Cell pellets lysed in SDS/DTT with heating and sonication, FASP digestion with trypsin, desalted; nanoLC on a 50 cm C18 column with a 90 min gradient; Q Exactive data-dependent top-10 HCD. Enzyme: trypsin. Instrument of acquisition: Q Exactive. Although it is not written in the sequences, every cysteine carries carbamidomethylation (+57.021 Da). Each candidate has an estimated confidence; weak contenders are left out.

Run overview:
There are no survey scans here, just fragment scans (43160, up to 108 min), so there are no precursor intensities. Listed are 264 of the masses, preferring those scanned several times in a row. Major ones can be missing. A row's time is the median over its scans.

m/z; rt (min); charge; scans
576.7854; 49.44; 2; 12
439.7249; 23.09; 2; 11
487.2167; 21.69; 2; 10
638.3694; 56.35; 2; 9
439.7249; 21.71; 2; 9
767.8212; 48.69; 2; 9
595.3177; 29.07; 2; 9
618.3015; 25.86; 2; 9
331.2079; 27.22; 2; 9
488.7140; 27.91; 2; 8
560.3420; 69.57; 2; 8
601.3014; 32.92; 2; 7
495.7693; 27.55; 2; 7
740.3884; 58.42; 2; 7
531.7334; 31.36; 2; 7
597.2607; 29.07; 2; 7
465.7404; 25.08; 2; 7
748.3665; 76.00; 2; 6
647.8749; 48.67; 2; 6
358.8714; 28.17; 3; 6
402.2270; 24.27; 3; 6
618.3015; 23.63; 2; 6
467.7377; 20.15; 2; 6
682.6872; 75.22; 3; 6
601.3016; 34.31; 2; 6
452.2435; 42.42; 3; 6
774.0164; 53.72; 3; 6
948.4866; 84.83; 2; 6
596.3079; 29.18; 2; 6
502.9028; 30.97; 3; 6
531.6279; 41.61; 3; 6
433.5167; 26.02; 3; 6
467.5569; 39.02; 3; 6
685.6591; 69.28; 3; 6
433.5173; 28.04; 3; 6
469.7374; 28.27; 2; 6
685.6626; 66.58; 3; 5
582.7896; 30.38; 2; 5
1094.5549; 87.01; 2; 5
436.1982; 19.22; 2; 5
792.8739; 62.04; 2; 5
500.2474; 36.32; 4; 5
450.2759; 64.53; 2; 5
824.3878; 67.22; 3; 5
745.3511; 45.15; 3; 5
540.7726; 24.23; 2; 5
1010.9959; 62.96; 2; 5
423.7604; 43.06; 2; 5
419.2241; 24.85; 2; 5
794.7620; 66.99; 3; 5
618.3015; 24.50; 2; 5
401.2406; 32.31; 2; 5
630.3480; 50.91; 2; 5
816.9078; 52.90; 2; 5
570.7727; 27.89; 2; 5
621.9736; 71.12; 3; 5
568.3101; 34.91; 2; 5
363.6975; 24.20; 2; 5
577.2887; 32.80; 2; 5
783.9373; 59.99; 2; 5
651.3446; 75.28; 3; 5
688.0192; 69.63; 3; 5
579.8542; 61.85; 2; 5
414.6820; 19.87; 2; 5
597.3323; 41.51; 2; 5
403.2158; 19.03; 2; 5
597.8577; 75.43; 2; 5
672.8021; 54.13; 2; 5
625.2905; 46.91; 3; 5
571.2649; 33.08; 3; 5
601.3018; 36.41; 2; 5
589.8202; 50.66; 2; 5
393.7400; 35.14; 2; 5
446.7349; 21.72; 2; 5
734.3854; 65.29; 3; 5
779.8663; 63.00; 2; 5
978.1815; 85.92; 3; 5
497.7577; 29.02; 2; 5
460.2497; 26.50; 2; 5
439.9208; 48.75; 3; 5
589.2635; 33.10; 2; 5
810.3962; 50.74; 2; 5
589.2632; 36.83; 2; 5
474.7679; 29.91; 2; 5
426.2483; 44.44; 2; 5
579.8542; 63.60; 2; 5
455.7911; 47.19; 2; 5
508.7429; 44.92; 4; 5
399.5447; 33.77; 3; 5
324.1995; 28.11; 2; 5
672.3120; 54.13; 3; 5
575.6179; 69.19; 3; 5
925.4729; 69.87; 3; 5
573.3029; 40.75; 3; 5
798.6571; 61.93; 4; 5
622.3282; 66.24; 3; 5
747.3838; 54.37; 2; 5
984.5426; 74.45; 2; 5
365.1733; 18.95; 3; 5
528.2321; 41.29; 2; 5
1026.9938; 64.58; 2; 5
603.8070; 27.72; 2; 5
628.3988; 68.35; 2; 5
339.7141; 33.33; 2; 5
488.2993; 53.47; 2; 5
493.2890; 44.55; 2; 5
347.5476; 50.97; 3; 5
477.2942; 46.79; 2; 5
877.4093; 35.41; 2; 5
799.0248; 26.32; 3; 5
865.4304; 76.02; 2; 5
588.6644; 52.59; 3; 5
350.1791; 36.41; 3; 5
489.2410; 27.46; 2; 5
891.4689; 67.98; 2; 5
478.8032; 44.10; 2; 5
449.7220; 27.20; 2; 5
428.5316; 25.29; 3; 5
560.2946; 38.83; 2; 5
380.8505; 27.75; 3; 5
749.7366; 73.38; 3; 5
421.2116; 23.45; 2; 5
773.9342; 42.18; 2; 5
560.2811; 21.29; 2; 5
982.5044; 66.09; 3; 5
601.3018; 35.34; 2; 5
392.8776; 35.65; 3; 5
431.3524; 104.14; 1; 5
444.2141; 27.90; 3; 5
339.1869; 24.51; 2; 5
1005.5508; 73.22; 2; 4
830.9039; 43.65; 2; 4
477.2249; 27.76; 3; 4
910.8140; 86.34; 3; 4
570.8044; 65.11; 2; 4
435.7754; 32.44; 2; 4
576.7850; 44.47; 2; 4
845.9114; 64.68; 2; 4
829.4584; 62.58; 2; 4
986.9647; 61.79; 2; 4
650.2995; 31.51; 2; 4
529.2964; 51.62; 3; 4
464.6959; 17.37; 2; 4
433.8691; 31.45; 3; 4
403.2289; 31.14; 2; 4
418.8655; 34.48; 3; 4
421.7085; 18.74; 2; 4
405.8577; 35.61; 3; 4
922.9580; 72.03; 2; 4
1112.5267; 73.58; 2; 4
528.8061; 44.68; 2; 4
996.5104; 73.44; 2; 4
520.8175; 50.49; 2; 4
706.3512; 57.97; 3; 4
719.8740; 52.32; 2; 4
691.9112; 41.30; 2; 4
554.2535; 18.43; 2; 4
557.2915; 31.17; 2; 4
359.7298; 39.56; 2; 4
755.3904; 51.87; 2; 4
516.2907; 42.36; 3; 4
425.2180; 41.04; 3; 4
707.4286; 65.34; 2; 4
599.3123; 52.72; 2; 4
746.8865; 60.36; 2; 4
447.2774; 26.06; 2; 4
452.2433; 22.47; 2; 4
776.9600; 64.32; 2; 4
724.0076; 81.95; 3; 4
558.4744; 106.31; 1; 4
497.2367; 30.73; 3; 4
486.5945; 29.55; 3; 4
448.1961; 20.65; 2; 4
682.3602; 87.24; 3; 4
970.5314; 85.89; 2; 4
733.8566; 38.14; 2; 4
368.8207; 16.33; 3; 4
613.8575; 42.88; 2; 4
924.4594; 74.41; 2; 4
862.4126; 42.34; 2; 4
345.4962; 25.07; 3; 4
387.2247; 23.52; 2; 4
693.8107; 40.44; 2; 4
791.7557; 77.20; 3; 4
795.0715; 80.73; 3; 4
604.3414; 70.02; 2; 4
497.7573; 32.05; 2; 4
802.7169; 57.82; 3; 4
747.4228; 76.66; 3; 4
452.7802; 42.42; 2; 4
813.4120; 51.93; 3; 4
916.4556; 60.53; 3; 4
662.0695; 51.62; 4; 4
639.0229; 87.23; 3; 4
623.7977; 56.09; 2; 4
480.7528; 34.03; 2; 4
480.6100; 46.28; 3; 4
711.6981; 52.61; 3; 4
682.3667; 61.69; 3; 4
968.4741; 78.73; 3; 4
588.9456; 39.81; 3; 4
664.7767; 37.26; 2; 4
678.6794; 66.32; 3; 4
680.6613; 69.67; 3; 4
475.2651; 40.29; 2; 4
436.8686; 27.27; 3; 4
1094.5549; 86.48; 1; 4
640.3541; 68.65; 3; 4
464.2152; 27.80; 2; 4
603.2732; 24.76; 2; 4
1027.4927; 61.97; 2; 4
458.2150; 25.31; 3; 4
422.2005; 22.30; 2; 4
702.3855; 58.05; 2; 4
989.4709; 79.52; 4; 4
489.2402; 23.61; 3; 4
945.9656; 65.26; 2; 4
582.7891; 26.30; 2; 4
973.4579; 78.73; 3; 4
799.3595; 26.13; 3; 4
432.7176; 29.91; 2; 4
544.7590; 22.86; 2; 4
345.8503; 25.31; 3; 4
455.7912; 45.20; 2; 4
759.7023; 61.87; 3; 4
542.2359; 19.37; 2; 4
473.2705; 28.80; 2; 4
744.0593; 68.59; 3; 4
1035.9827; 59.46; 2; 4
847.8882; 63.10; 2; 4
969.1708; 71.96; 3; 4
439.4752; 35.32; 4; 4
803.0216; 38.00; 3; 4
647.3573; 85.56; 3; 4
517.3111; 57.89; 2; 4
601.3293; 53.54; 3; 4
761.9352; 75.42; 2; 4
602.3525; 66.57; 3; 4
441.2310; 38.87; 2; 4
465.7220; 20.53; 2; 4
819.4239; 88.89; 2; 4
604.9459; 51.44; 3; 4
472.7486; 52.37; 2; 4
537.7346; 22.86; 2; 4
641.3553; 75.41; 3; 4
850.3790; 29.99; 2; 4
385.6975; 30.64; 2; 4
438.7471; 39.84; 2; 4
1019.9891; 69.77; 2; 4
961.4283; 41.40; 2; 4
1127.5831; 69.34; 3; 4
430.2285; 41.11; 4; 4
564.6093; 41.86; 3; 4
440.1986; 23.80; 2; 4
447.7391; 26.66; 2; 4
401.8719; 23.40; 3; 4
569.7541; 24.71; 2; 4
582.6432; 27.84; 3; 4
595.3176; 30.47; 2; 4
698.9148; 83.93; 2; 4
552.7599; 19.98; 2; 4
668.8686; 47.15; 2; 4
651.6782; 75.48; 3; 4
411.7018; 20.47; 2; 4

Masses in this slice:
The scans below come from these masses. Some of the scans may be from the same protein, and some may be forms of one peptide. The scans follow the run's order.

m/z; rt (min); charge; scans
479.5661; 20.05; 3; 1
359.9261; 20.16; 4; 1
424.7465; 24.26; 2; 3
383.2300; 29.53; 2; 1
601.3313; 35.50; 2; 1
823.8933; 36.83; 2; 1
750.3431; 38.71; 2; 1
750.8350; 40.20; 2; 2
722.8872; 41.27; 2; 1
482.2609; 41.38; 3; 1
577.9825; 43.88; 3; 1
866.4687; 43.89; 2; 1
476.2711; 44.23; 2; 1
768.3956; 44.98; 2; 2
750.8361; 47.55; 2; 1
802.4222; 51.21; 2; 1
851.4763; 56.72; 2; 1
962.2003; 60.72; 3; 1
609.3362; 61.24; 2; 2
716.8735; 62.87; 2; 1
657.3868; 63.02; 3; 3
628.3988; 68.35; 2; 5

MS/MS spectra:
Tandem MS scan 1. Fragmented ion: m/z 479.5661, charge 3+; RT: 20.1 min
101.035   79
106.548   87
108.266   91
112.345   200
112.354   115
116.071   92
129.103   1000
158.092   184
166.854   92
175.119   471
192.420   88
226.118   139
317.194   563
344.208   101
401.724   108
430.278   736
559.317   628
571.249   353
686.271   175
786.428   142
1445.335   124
Match: M[Oxidation]RESDDKEIAAR
Posterior probability: 0.99
Annotation:
175.119,y1
317.194,y3
430.278,y4
559.317,y5
344.208,y6 2+
401.724,y7 2+
158.092,y1-NH3
571.249,b5-CH4SO
686.271,b6-CH4SO

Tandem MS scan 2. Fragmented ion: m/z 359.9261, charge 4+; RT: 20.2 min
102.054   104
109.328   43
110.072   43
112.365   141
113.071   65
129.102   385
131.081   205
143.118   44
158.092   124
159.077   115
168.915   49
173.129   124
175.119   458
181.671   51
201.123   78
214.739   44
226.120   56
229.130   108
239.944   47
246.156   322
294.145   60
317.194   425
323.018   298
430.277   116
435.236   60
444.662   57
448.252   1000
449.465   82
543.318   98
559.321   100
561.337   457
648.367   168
The same neutral mass as scan 1, in a different charge state and at about the same time. Shared peaks include scan 1's y1, y3, y4 and y5.
Match: M[Oxidation]RESDDKEIAAR
Posterior probability: 0.90
Annotation:
175.119,y1
246.156,y2
317.194,y3
430.277,y4
559.321,y5
158.092,y1-NH3
229.130,y2-NH3
102.054,E immonium

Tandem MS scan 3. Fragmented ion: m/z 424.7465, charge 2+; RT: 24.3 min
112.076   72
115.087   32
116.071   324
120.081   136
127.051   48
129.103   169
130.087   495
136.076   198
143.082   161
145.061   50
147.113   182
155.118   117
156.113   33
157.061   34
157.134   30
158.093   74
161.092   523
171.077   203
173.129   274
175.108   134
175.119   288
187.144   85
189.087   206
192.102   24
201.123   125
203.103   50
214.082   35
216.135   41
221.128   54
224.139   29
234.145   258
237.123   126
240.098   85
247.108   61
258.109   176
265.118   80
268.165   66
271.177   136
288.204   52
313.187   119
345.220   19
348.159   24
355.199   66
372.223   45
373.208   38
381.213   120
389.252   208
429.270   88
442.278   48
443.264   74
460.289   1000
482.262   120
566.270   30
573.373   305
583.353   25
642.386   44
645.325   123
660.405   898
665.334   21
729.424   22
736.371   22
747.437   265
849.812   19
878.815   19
Match: TSSIATIR
Posterior probability: 0.99
Annotation:
175.119,y1
288.204,y2
389.252,y3
460.289,y4
573.373,y5
660.405,y6
747.437,y7
189.087,b2
158.093,y1-NH3
271.177,y2-NH3
372.223,y3-NH3
442.278,y4-H2O
443.264,y4-NH3
729.424,y7-H2O
171.077,b2-H2O
258.109,b3-H2O
161.092,a2
173.129,internal SI-CO
201.123,internal SI
373.208,internal SIAT

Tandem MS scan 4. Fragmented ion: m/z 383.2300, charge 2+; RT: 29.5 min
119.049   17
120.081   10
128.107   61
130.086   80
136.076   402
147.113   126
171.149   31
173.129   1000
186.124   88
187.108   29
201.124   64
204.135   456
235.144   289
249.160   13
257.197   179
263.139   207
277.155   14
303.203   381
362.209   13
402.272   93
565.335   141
Match: SLYVVGK
Posterior probability: 0.99
Annotation:
147.113,y1
204.135,y2
303.203,y3
402.272,y4
565.335,y5
201.124,b2
130.086,y1-NH3
186.124,y2-H2O
187.108,y2-NH3
173.129,a2
235.144,internal YV-CO
249.160,internal LY-CO
263.139,internal YV
277.155,internal LY
362.209,internal YVV
136.076,Y immonium

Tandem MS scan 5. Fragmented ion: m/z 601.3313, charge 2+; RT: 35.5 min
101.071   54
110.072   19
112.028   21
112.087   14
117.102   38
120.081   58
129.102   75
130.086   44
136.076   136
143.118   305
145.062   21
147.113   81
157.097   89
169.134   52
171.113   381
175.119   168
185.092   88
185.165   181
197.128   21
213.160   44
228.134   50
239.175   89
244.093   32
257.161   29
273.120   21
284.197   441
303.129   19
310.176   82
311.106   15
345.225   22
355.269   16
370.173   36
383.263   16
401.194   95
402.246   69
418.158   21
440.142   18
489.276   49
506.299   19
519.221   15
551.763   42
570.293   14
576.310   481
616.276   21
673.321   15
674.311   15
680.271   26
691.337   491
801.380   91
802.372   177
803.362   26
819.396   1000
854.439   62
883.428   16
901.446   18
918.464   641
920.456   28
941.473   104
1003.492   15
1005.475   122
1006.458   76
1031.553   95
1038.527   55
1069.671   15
Match: GLLVQDSSGAVR
Posterior probability: 0.99
Annotation:
175.119,y1
345.225,y3
402.246,y4
489.276,y5
576.310,y6
691.337,y7
819.396,y8
918.464,y9
1031.553,y10
171.113,b2
284.197,b3
383.263,b4
257.161,y2-NH3
673.321,y7-H2O
674.311,y7-NH3
801.380,y8-H2O
802.372,y8-NH3
401.194,y8-H2O 2+
901.446,y9-NH3
143.118,a2
355.269,a4
145.062,internal SG
185.165,internal LV-CO
213.160,internal LV
228.134,internal VQ
244.093,internal QD
303.129,internal SSGA
418.158,internal QDSS
101.071,Q immonium
112.087,R-NH3 immonium

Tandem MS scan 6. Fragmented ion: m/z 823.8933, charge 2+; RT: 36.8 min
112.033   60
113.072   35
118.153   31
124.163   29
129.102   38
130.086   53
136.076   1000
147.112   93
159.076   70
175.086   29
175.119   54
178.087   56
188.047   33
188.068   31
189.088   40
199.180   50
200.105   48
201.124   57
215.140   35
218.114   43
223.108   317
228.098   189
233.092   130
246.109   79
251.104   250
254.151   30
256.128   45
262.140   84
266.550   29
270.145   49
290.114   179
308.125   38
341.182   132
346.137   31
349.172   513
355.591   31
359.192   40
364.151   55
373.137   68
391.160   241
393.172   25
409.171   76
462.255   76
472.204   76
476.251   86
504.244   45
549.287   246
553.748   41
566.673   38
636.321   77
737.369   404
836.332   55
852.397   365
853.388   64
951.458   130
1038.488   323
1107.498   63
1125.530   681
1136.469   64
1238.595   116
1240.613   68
Match: YSGTLSSVDTSSISDK
Posterior probability: 0.99
Annotation:
147.112,y1
262.140,y2
349.172,y3
462.255,y4
549.287,y5
636.321,y6
737.369,y7
852.397,y8
951.458,y9
1038.488,y10
1125.530,y11
1238.595,y12
251.104,b2
308.125,b3
409.171,b4
129.102,y1-H2O
130.086,y1-NH3
1107.498,y11-H2O
233.092,b2-H2O
290.114,b3-H2O
391.160,b4-H2O
504.244,b5-H2O
223.108,a2
159.076,internal GT
189.088,internal TS
201.124,internal LS
215.140,internal TL
228.098,internal SGT-H2O
246.109,internal SGT
359.192,internal SGTL
136.076,Y immonium

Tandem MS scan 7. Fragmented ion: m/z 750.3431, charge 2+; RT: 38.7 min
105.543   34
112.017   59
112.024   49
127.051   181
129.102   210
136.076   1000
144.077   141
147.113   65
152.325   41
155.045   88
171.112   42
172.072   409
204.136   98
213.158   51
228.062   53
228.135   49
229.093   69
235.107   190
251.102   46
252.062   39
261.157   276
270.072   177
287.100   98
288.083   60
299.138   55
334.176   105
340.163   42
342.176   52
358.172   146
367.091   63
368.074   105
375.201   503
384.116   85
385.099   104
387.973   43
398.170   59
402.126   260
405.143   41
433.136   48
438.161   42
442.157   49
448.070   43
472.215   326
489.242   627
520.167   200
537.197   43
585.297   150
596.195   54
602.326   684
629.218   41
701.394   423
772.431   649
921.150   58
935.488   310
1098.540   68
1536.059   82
Match: NGDDYYAVINNGGK
Posterior probability: 0.99
Annotation:
147.113,y1
204.136,y2
261.157,y3
375.201,y4
489.242,y5
602.326,y6
701.394,y7
772.431,y8
935.488,y9
172.072,b2
287.100,b3
402.126,b4
129.102,y1-H2O
358.172,y4-NH3
472.215,y5-NH3
585.297,y6-NH3
155.045,b2-NH3
270.072,b3-NH3
384.116,b4-H2O
385.099,b4-NH3
144.077,a2
171.112,internal AV
213.158,internal VI
228.135,internal IN
229.093,internal NN
235.107,internal YA
288.083,internal GDD
334.176,internal YAV
342.176,internal INN
398.170,internal YYA
136.076,Y immonium

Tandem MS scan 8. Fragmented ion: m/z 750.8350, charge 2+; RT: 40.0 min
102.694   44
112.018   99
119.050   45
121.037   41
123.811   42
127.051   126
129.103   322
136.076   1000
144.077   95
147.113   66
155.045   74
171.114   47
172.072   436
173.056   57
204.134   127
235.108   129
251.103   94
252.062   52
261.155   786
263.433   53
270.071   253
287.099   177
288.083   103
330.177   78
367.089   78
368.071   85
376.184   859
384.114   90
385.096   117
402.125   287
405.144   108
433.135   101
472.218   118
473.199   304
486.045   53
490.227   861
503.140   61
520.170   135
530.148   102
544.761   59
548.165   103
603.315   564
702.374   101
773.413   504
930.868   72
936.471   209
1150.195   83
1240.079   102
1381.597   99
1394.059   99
Compared with scan 7, this peptide measures about 0.98 Da heavier. The peaks in common include scan 7's b2, b3, b4, y1, y2 and y3. Moved by the same mass: that scan's y4 to 376.184, y5 to 490.227, y6 to 603.315, y7 to 702.374, y8 to 773.413.
Match: NGDDYYAVINN[Deamidated]GGK
Posterior probability: 0.99
Annotation:
147.113,y1
204.134,y2
261.155,y3
376.184,y4
490.227,y5
603.315,y6
702.374,y7
773.413,y8
936.471,y9
172.072,b2
287.099,b3
402.125,b4
129.103,y1-H2O
473.199,y5-NH3
155.045,b2-NH3
270.071,b3-NH3
384.114,b4-H2O
385.096,b4-NH3
548.165,b5-NH3
144.077,a2
171.114,internal AV
173.056,internal GD
235.108,internal YA
288.083,internal GDD
136.076,Y immonium

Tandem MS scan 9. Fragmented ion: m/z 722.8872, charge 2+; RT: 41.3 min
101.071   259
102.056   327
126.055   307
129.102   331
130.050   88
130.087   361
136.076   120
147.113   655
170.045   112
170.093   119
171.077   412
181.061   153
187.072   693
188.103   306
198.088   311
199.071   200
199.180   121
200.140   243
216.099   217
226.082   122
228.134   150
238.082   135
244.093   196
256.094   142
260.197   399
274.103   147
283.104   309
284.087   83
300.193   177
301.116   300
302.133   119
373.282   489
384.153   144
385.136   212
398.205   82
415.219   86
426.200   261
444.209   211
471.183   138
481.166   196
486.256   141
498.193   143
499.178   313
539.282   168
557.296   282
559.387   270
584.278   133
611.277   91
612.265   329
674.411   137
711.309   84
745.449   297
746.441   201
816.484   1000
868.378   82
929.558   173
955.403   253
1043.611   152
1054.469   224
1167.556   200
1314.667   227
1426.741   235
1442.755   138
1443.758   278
Match: QSGENIAADSVLIK
Posterior probability: 0.99
Annotation:
147.113,y1
260.197,y2
373.282,y3
559.387,y5
674.411,y6
745.449,y7
816.484,y8
1043.611,y10
216.099,b2
129.102,y1-H2O
130.087,y1-NH3
198.088,b2-H2O
199.071,b2-NH3
256.094,b3-NH3
384.153,b4-H2O
385.136,b4-NH3
498.193,b5-H2O
499.178,b5-NH3
611.277,b6-H2O
612.265,b6-NH3
868.378,b9-H2O
101.071,a1
188.103,a2
187.072,internal GE
200.140,internal NI-CO
226.082,internal EN-H2O
228.134,internal NI
244.093,internal EN
274.103,internal SGE
283.104,internal GEN-H2O
300.193,internal SVL
301.116,internal GEN
302.133,internal DSV
415.219,internal DSVL
102.056,E immonium

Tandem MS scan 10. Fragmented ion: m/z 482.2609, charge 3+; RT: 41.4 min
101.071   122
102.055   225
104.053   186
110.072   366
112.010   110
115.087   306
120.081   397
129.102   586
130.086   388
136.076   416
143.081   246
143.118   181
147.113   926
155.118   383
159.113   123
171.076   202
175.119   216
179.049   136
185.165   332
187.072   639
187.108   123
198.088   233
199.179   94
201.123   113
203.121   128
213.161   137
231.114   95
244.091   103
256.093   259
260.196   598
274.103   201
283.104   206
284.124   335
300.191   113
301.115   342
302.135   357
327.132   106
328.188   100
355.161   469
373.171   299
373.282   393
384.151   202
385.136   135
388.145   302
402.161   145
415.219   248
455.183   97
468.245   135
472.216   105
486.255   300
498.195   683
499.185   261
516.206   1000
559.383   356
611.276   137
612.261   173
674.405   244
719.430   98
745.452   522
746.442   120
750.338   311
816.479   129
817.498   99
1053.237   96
Same neutral mass as scan 9, in a different charge state and at about the same time. The peaks in common include that scan's y1, y2, y3, y5, y6, y7 and y8.
Match: QSGENIAADSVLIK
Posterior probability: 0.99
Annotation:
147.113,y1
260.196,y2
373.282,y3
559.383,y5
674.405,y6
745.452,y7
816.479,y8
402.161,b4
516.206,b5
129.102,y1-H2O
130.086,y1-NH3
198.088,b2-H2O
256.093,b3-NH3
384.151,b4-H2O
385.136,b4-NH3
498.195,b5-H2O
499.185,b5-NH3
611.276,b6-H2O
612.261,b6-NH3
101.071,a1
115.087,internal AA-CO
143.081,internal AA
159.113,internal SV-CO
185.165,internal VL-CO
187.072,internal GE
187.108,internal SV
213.161,internal VL
244.091,internal EN
274.103,internal SGE
283.104,internal GEN-H2O
284.124,internal DSV-H2O
300.191,internal SVL
301.115,internal GEN
302.135,internal DSV
373.171,internal ADSV
388.145,internal SGEN
415.219,internal DSVL
102.055,E immonium

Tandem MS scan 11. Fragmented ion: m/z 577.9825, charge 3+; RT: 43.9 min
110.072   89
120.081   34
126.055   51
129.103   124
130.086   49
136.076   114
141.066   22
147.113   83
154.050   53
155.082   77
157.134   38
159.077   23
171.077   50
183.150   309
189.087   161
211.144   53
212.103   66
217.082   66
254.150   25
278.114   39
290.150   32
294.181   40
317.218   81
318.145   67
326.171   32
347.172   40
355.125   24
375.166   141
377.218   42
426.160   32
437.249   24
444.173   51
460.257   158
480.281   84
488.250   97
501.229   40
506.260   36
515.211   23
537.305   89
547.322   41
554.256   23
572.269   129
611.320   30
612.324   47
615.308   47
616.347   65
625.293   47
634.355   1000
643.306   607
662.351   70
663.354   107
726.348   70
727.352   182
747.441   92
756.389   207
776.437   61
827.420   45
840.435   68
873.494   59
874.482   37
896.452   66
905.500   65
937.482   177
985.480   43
Match: KAEGDAAIASAIPGYGLK
Posterior probability: 0.99
Annotation:
147.113,y1
317.218,y3
480.281,y4
537.305,y5
634.355,y6
747.441,y7
905.500,y9
616.347,y13 2+
501.229,b5
572.269,b6
643.306,b7
756.389,b8
827.420,b9
985.480,b11
129.103,y1-H2O
130.086,y1-NH3
554.256,b6-H2O
625.293,b7-H2O
896.452,b10-H2O
615.308,a7
141.066,internal AS-H2O
155.082,internal PG
159.077,internal AS
183.150,internal IP-CO
211.144,internal IP
278.114,internal GYG
318.145,internal PGY
375.166,internal PGYG
488.250,internal PGYGL
136.076,Y immonium

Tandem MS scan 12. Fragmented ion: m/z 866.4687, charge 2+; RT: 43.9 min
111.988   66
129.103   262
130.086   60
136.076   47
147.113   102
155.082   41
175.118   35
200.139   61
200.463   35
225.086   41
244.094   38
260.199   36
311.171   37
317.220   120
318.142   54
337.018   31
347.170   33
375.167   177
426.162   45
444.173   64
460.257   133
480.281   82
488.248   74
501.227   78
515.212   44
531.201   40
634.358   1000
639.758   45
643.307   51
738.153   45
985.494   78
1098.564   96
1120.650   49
Same neutral mass as scan 11, in a different charge state and at about the same time. Recurring here: that scan's b5, b7, b11, y1, y3, y4 and y6.
Match: KAEGDAAIASAIPGYGLK
Posterior probability: 0.99
Annotation:
147.113,y1
260.199,y2
317.220,y3
480.281,y4
634.358,y6
200.139,b2
501.227,b5
643.307,b7
985.494,b11
1098.564,b12
129.103,y1-H2O
130.086,y1-NH3
311.171,b3-H2O
155.082,internal PG
244.094,internal GDA
375.167,internal PGYG
488.248,internal PGYGL
136.076,Y immonium

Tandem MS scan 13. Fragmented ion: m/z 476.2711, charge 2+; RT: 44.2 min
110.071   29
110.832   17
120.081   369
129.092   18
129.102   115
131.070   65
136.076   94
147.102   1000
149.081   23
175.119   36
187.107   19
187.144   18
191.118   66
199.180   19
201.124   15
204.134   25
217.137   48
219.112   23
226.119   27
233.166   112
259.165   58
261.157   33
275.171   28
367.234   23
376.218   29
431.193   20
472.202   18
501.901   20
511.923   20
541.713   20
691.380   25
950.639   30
Match: IFMLATAGK
Posterior probability: 0.99
Annotation:
204.134,y2
275.171,y3
376.218,y4
691.380,y7
261.157,b2
129.102,y1-H2O
187.107,y2-NH3
233.166,a2
120.081,F immonium

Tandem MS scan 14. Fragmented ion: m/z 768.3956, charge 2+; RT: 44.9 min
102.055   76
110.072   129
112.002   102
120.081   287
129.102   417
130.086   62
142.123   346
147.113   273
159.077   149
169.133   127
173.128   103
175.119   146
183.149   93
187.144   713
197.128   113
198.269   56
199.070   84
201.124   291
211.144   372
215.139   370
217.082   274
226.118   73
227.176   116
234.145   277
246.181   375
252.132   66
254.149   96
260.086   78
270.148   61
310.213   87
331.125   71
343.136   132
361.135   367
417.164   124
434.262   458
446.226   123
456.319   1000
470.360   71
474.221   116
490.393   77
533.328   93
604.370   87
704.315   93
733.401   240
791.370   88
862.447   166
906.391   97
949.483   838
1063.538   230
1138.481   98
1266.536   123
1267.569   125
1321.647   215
Match: ITGSDISEEAVSLSK
Posterior probability: 0.99
Annotation:
147.113,y1
234.145,y2
434.262,y4
533.328,y5
604.370,y6
733.401,y7
862.447,y8
949.483,y9
1321.647,y13
215.139,b2
474.221,b5
129.102,y1-H2O
130.086,y1-NH3
197.128,b2-H2O
254.149,b3-H2O
187.144,a2
446.226,a5
260.086,internal GSD
361.135,internal TGSD
417.164,internal SEEA
102.055,E immonium

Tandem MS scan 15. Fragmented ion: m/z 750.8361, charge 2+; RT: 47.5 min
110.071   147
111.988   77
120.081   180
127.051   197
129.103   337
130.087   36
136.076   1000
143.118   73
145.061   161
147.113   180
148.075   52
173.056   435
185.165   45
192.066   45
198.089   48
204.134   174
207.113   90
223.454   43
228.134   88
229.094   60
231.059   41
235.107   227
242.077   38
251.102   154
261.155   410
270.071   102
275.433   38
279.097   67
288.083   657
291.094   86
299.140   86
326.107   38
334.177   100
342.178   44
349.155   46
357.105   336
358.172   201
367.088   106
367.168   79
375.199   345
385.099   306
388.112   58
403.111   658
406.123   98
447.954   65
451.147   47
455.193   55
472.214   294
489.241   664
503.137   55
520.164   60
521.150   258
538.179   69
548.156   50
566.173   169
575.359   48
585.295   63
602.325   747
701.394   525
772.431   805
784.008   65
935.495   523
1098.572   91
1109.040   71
Same precursor as scan 8, but 8 min later. A modification may sit on another residue here, which would move the fragments between the two sites. The peaks in common include scan 8's y1, y2 and y3.
Match: N[Deamidated]GDDYYAVINNGGK
Posterior probability: 0.98
Annotation:
147.113,y1
204.134,y2
261.155,y3
375.199,y4
489.241,y5
602.325,y6
701.394,y7
772.431,y8
935.495,y9
173.056,b2
288.083,b3
403.111,b4
566.173,b5
129.103,y1-H2O
130.087,y1-NH3
358.172,y4-NH3
472.214,y5-NH3
585.295,y6-NH3
270.071,b3-H2O
385.099,b4-H2O
145.061,a2
538.179,a5
207.113,internal YA-CO
228.134,internal IN
229.094,internal NN
231.059,internal DD
235.107,internal YA
251.102,internal DY-CO
279.097,internal DY
334.177,internal YAV
342.178,internal INN
451.147,internal GDDY
136.076,Y immonium

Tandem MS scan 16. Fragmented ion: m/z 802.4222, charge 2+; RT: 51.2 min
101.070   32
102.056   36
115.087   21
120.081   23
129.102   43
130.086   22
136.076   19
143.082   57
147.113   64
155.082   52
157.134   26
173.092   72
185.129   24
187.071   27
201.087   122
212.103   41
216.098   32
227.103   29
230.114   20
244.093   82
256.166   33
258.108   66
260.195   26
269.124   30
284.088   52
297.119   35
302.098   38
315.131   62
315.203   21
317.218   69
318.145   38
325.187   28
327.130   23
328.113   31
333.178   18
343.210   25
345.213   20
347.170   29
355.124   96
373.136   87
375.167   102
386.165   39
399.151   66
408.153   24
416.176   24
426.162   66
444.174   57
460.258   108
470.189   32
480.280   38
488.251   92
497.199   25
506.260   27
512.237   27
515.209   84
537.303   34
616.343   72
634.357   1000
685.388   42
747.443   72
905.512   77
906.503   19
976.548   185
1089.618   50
Against scan 12, the neutral mass is about 128.09 Da lighter. Recurring here: that scan's y1, y2, y3, y4 and y6. Moved by the same mass: scan 12's b5 to 373.136 (b4 here), b7 to 515.209 (b6 here).
Match: AEGDAAIASAIPGYGLK
Posterior probability: 0.99
Annotation:
147.113,y1
260.195,y2
317.218,y3
480.280,y4
537.303,y5
634.357,y6
747.443,y7
905.512,y9
976.548,y10
1089.618,y11
201.087,b2
258.108,b3
373.136,b4
444.174,b5
515.209,b6
129.102,y1-H2O
130.086,y1-NH3
355.124,b4-H2O
426.162,b5-H2O
497.199,b6-H2O
173.092,a2
230.114,a3
416.176,a5
115.087,internal AA-CO
143.082,internal AA
155.082,internal PG
157.134,internal AI-CO
185.129,internal AI
187.071,internal EG
244.093,internal GDA
256.166,internal AAI
284.088,internal EGD-H2O
302.098,internal EGD
315.131,internal GDAA
318.145,internal PGY
375.167,internal PGYG
488.251,internal PGYGL
102.056,E immonium
136.076,Y immonium

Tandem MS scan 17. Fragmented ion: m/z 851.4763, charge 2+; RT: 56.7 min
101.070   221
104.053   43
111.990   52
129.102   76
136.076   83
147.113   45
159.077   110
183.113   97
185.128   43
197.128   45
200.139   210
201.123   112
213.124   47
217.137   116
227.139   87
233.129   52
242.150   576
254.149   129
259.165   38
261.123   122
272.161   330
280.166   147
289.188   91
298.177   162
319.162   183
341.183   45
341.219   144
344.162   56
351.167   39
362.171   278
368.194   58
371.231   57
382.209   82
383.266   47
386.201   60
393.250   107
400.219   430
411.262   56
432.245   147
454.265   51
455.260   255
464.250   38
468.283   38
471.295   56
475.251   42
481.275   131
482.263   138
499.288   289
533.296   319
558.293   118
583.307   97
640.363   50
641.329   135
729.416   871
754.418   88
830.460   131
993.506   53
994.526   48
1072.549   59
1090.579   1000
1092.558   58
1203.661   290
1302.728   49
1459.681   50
Match: SAIQVLPYTPVTIGDK
Posterior probability: 0.99
Annotation:
147.113,y1
319.162,y3
432.245,y4
533.296,y5
729.416,y7
830.460,y8
1090.579,y10
1203.661,y11
1302.728,y12
159.077,b2
272.161,b3
400.219,b4
499.288,b5
129.102,y1-H2O
254.149,b3-H2O
382.209,b4-H2O
481.275,b5-H2O
482.263,b5-NH3
471.295,a5
183.113,internal VT-H2O
185.128,internal AI
197.128,internal PV
201.123,internal VT
233.129,internal PY-CO
242.150,internal IQ
261.123,internal PY
280.166,internal TPV-H2O
298.177,internal TPV
341.219,internal IQV
344.162,internal PYT-H2O
362.171,internal PYT
371.231,internal VTIG
411.262,internal PVTI
468.283,internal PVTIG
475.251,internal LPYT
558.293,internal PYTPV
583.307,internal PVTIGD
101.070,Q immonium
136.076,Y immonium

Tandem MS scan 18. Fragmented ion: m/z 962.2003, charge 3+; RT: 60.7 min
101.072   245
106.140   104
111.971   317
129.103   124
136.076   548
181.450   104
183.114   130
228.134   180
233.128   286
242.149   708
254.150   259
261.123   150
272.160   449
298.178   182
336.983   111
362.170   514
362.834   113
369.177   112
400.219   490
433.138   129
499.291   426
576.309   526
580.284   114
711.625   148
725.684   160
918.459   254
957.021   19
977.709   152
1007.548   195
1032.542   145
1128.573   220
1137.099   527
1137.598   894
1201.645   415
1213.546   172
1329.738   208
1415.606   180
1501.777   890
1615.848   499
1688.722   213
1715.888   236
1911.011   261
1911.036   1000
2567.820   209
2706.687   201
Against scan 17, this peptide measures about 1182.64 Da heavier. Recurring here: scan 17's b3, b4 and b5. Moved by the same mass: scan 17's y1 to 1329.738 (y13 here), y3 to 1501.777 (y15 here).
Match: SAIQVLPYTPVTIGDKGLLVQDSSGAVR
Posterior probability: 0.90
Annotation:
576.309,y6
918.459,y9
1201.645,y12
1329.738,y13
1501.777,y15
1715.888,y17
1137.099,y22 2+
272.160,b3
400.219,b4
499.291,b5
1128.573,y22-NH3 2+
254.150,b3-H2O
228.134,internal GAV
362.170,internal PYT
101.072,Q immonium
136.076,Y immonium
1137.598,y22 2+ iso1

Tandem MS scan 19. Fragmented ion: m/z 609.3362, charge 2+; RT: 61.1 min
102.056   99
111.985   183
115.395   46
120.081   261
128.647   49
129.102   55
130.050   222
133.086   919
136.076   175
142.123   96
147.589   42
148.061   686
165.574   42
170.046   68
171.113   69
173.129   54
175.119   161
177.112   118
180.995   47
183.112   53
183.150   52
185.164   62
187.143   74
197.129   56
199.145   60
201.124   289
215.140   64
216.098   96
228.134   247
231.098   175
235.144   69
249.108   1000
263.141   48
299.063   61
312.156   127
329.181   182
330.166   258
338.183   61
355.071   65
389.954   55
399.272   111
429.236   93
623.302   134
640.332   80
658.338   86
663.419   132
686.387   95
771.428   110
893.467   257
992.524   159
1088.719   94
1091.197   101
Match: LTDLTNIVVTE
Posterior probability: 0.99
Annotation:
148.061,y1
249.108,y2
215.140,b2
330.166,b3
658.338,b6
771.428,b7
130.050,y1-H2O
231.098,y2-H2O
429.236,y4-H2O
197.129,b2-H2O
312.156,b3-H2O
640.332,b6-H2O
187.143,a2
329.181,internal LTN
102.056,E immonium

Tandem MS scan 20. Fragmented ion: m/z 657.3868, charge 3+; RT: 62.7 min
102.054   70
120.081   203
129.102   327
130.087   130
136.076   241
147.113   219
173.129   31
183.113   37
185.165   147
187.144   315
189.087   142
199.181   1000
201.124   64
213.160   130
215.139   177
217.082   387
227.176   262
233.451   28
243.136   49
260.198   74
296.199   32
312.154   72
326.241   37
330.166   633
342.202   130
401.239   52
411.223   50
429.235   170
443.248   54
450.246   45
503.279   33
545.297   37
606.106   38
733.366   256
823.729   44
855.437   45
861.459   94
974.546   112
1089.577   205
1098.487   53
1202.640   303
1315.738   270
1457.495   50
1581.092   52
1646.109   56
Match: LLSELVLLDLKTENELK
Posterior probability: 0.99
Annotation:
147.113,y1
260.198,y2
503.279,y4
733.366,y6
861.459,y7
974.546,y8
1089.577,y9
545.297,y9 2+
1202.640,y10
1315.738,y11
227.176,b2
443.248,b4
129.102,y1-H2O
130.087,y1-NH3
243.136,y4-H2O 2+
296.199,b3-H2O
199.181,a2
173.129,internal LS-CO
183.113,internal LS-H2O
185.165,internal LV-CO
189.087,internal SE-CO
201.124,internal LS
213.160,internal LV
217.082,internal SE
312.154,internal LSE-H2O
326.241,internal LVL
330.166,internal LSE
342.202,internal ELV
429.235,internal SELV
102.054,E immonium

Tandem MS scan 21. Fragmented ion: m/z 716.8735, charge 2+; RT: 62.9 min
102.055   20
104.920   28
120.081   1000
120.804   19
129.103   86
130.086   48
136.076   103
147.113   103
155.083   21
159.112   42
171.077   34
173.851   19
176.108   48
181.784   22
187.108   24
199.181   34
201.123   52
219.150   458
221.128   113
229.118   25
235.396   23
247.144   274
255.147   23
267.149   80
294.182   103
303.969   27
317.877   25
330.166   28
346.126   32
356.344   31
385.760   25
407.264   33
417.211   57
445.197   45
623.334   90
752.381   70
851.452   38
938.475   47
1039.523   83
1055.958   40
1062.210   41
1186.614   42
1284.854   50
Match: VFFTSVETDIFK
Posterior probability: 0.99
Annotation:
147.113,y1
294.182,y2
407.264,y3
623.334,y5
752.381,y6
851.452,y7
938.475,y8
1039.523,y9
1186.614,y10
247.144,b2
129.103,y1-H2O
130.086,y1-NH3
219.150,a2
159.112,internal SV-CO
187.108,internal SV
201.123,internal VE-CO
229.118,internal VE
330.166,internal VET
346.126,internal ETD
102.055,E immonium
120.081,F immonium

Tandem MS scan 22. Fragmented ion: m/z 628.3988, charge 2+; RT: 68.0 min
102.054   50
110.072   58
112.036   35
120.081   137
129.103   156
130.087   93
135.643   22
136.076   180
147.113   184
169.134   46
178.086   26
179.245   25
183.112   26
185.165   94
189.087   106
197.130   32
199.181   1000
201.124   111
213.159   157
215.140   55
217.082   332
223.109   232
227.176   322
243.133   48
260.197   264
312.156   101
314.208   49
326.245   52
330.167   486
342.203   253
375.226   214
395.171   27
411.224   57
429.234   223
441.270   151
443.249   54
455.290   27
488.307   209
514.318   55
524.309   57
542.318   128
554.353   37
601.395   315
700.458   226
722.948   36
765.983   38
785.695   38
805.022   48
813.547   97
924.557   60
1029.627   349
Compared with scan 20, the neutral mass is about 714.36 Da lighter. Recurring here: scan 20's b2, b4, y1 and y2. Shifted by that mass: that scan's y9 to 375.226 (y3 here), y11 to 601.395 (y5 here).
Match: LLSELVLLDLK
Posterior probability: 0.99
Annotation:
147.113,y1
260.197,y2
375.226,y3
488.307,y4
601.395,y5
700.458,y6
813.547,y7
1029.627,y9
227.176,b2
314.208,b3
443.249,b4
129.103,y1-H2O
130.087,y1-NH3
199.181,a2
183.112,internal LS-H2O
185.165,internal LV-CO
189.087,internal SE-CO
201.124,internal LS
213.159,internal LV
215.140,internal EL-CO
217.082,internal SE
243.133,internal EL
312.156,internal LSE-H2O
326.245,internal LVL
330.167,internal LSE
342.203,internal ELV
429.234,internal SELV
441.270,internal VLLD
455.290,internal ELVL
102.054,E immonium

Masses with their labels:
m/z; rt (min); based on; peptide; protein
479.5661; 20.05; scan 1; M[Oxidation]RESDDKEIAAR; Antigen p83/100 (S5ZR96)
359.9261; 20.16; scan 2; M[Oxidation]RESDDKEIAAR; Antigen p83/100 (S5ZR96)
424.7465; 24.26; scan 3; TSSIATIR; Antigen p83/100 (S5ZR96)
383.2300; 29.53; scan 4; SLYVVGK; Antigen p83/100 (S5ZR96)
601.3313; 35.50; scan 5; GLLVQDSSGAVR; Antigen p83/100 (S5ZR96)
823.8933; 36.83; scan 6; YSGTLSSVDTSSISDK; Antigen p83/100 (S5ZR96)
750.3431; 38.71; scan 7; NGDDYYAVINNGGK; Antigen p83/100 (S5ZR96)
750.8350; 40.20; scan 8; NGDDYYAVINN[Deamidated]GGK; Antigen p83/100 (S5ZR96)
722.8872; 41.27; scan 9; QSGENIAADSVLIK; Antigen p83/100 (S5ZR96)
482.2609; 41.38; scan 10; QSGENIAADSVLIK; Antigen p83/100 (S5ZR96)
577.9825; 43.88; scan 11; KAEGDAAIASAIPGYGLK; Antigen p83/100 (S5ZR96)
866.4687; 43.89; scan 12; KAEGDAAIASAIPGYGLK; Antigen p83/100 (S5ZR96)
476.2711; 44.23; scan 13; IFMLATAGK; rRNA (Guanine-N(2)-)-methyltransferase (S5ZKQ5)
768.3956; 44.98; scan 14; ITGSDISEEAVSLSK; rRNA (Guanine-N(2)-)-methyltransferase (S5ZKQ5)
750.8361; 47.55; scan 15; N[Deamidated]GDDYYAVINNGGK; Antigen p83/100 (S5ZR96)
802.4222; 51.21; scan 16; AEGDAAIASAIPGYGLK; Antigen p83/100 (S5ZR96)
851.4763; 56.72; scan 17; SAIQVLPYTPVTIGDK; Antigen p83/100 (S5ZR96)
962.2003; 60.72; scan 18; SAIQVLPYTPVTIGDKGLLVQDSSGAVR; Antigen p83/100 (S5ZR96)
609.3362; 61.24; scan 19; LTDLTNIVVTE; Antigen p83/100 (S5ZR96)
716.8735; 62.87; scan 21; VFFTSVETDIFK; rRNA (Guanine-N(2)-)-methyltransferase (S5ZKQ5)
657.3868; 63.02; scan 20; LLSELVLLDLKTENELK; Antigen p83/100 (S5ZR96)
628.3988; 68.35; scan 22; LLSELVLLDLK; Antigen p83/100 (S5ZR96)

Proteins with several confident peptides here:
- Scans 1, 2, 3, 4, 5, 6, 7, 8, 9, 10, 11, 12, 15, 16, 17, 18, 19, 20 and 22: 14 peptides of Antigen p83/100 (TPE_2735, S5ZR96, Treponema pedis). These scans cover residues 191-206, 212-223, 395-412, 419-443, 446-452, 482-509, 525-552 and 556-566 of its 566 residues.
- Scans 13, 14 and 21: 3 peptides of rRNA (Guanine-N(2)-)-methyltransferase (TPE_0636, S5ZKQ5, Treponema pedis). These scans cover residues 35-46, 61-69 and 262-276 of its 399 residues.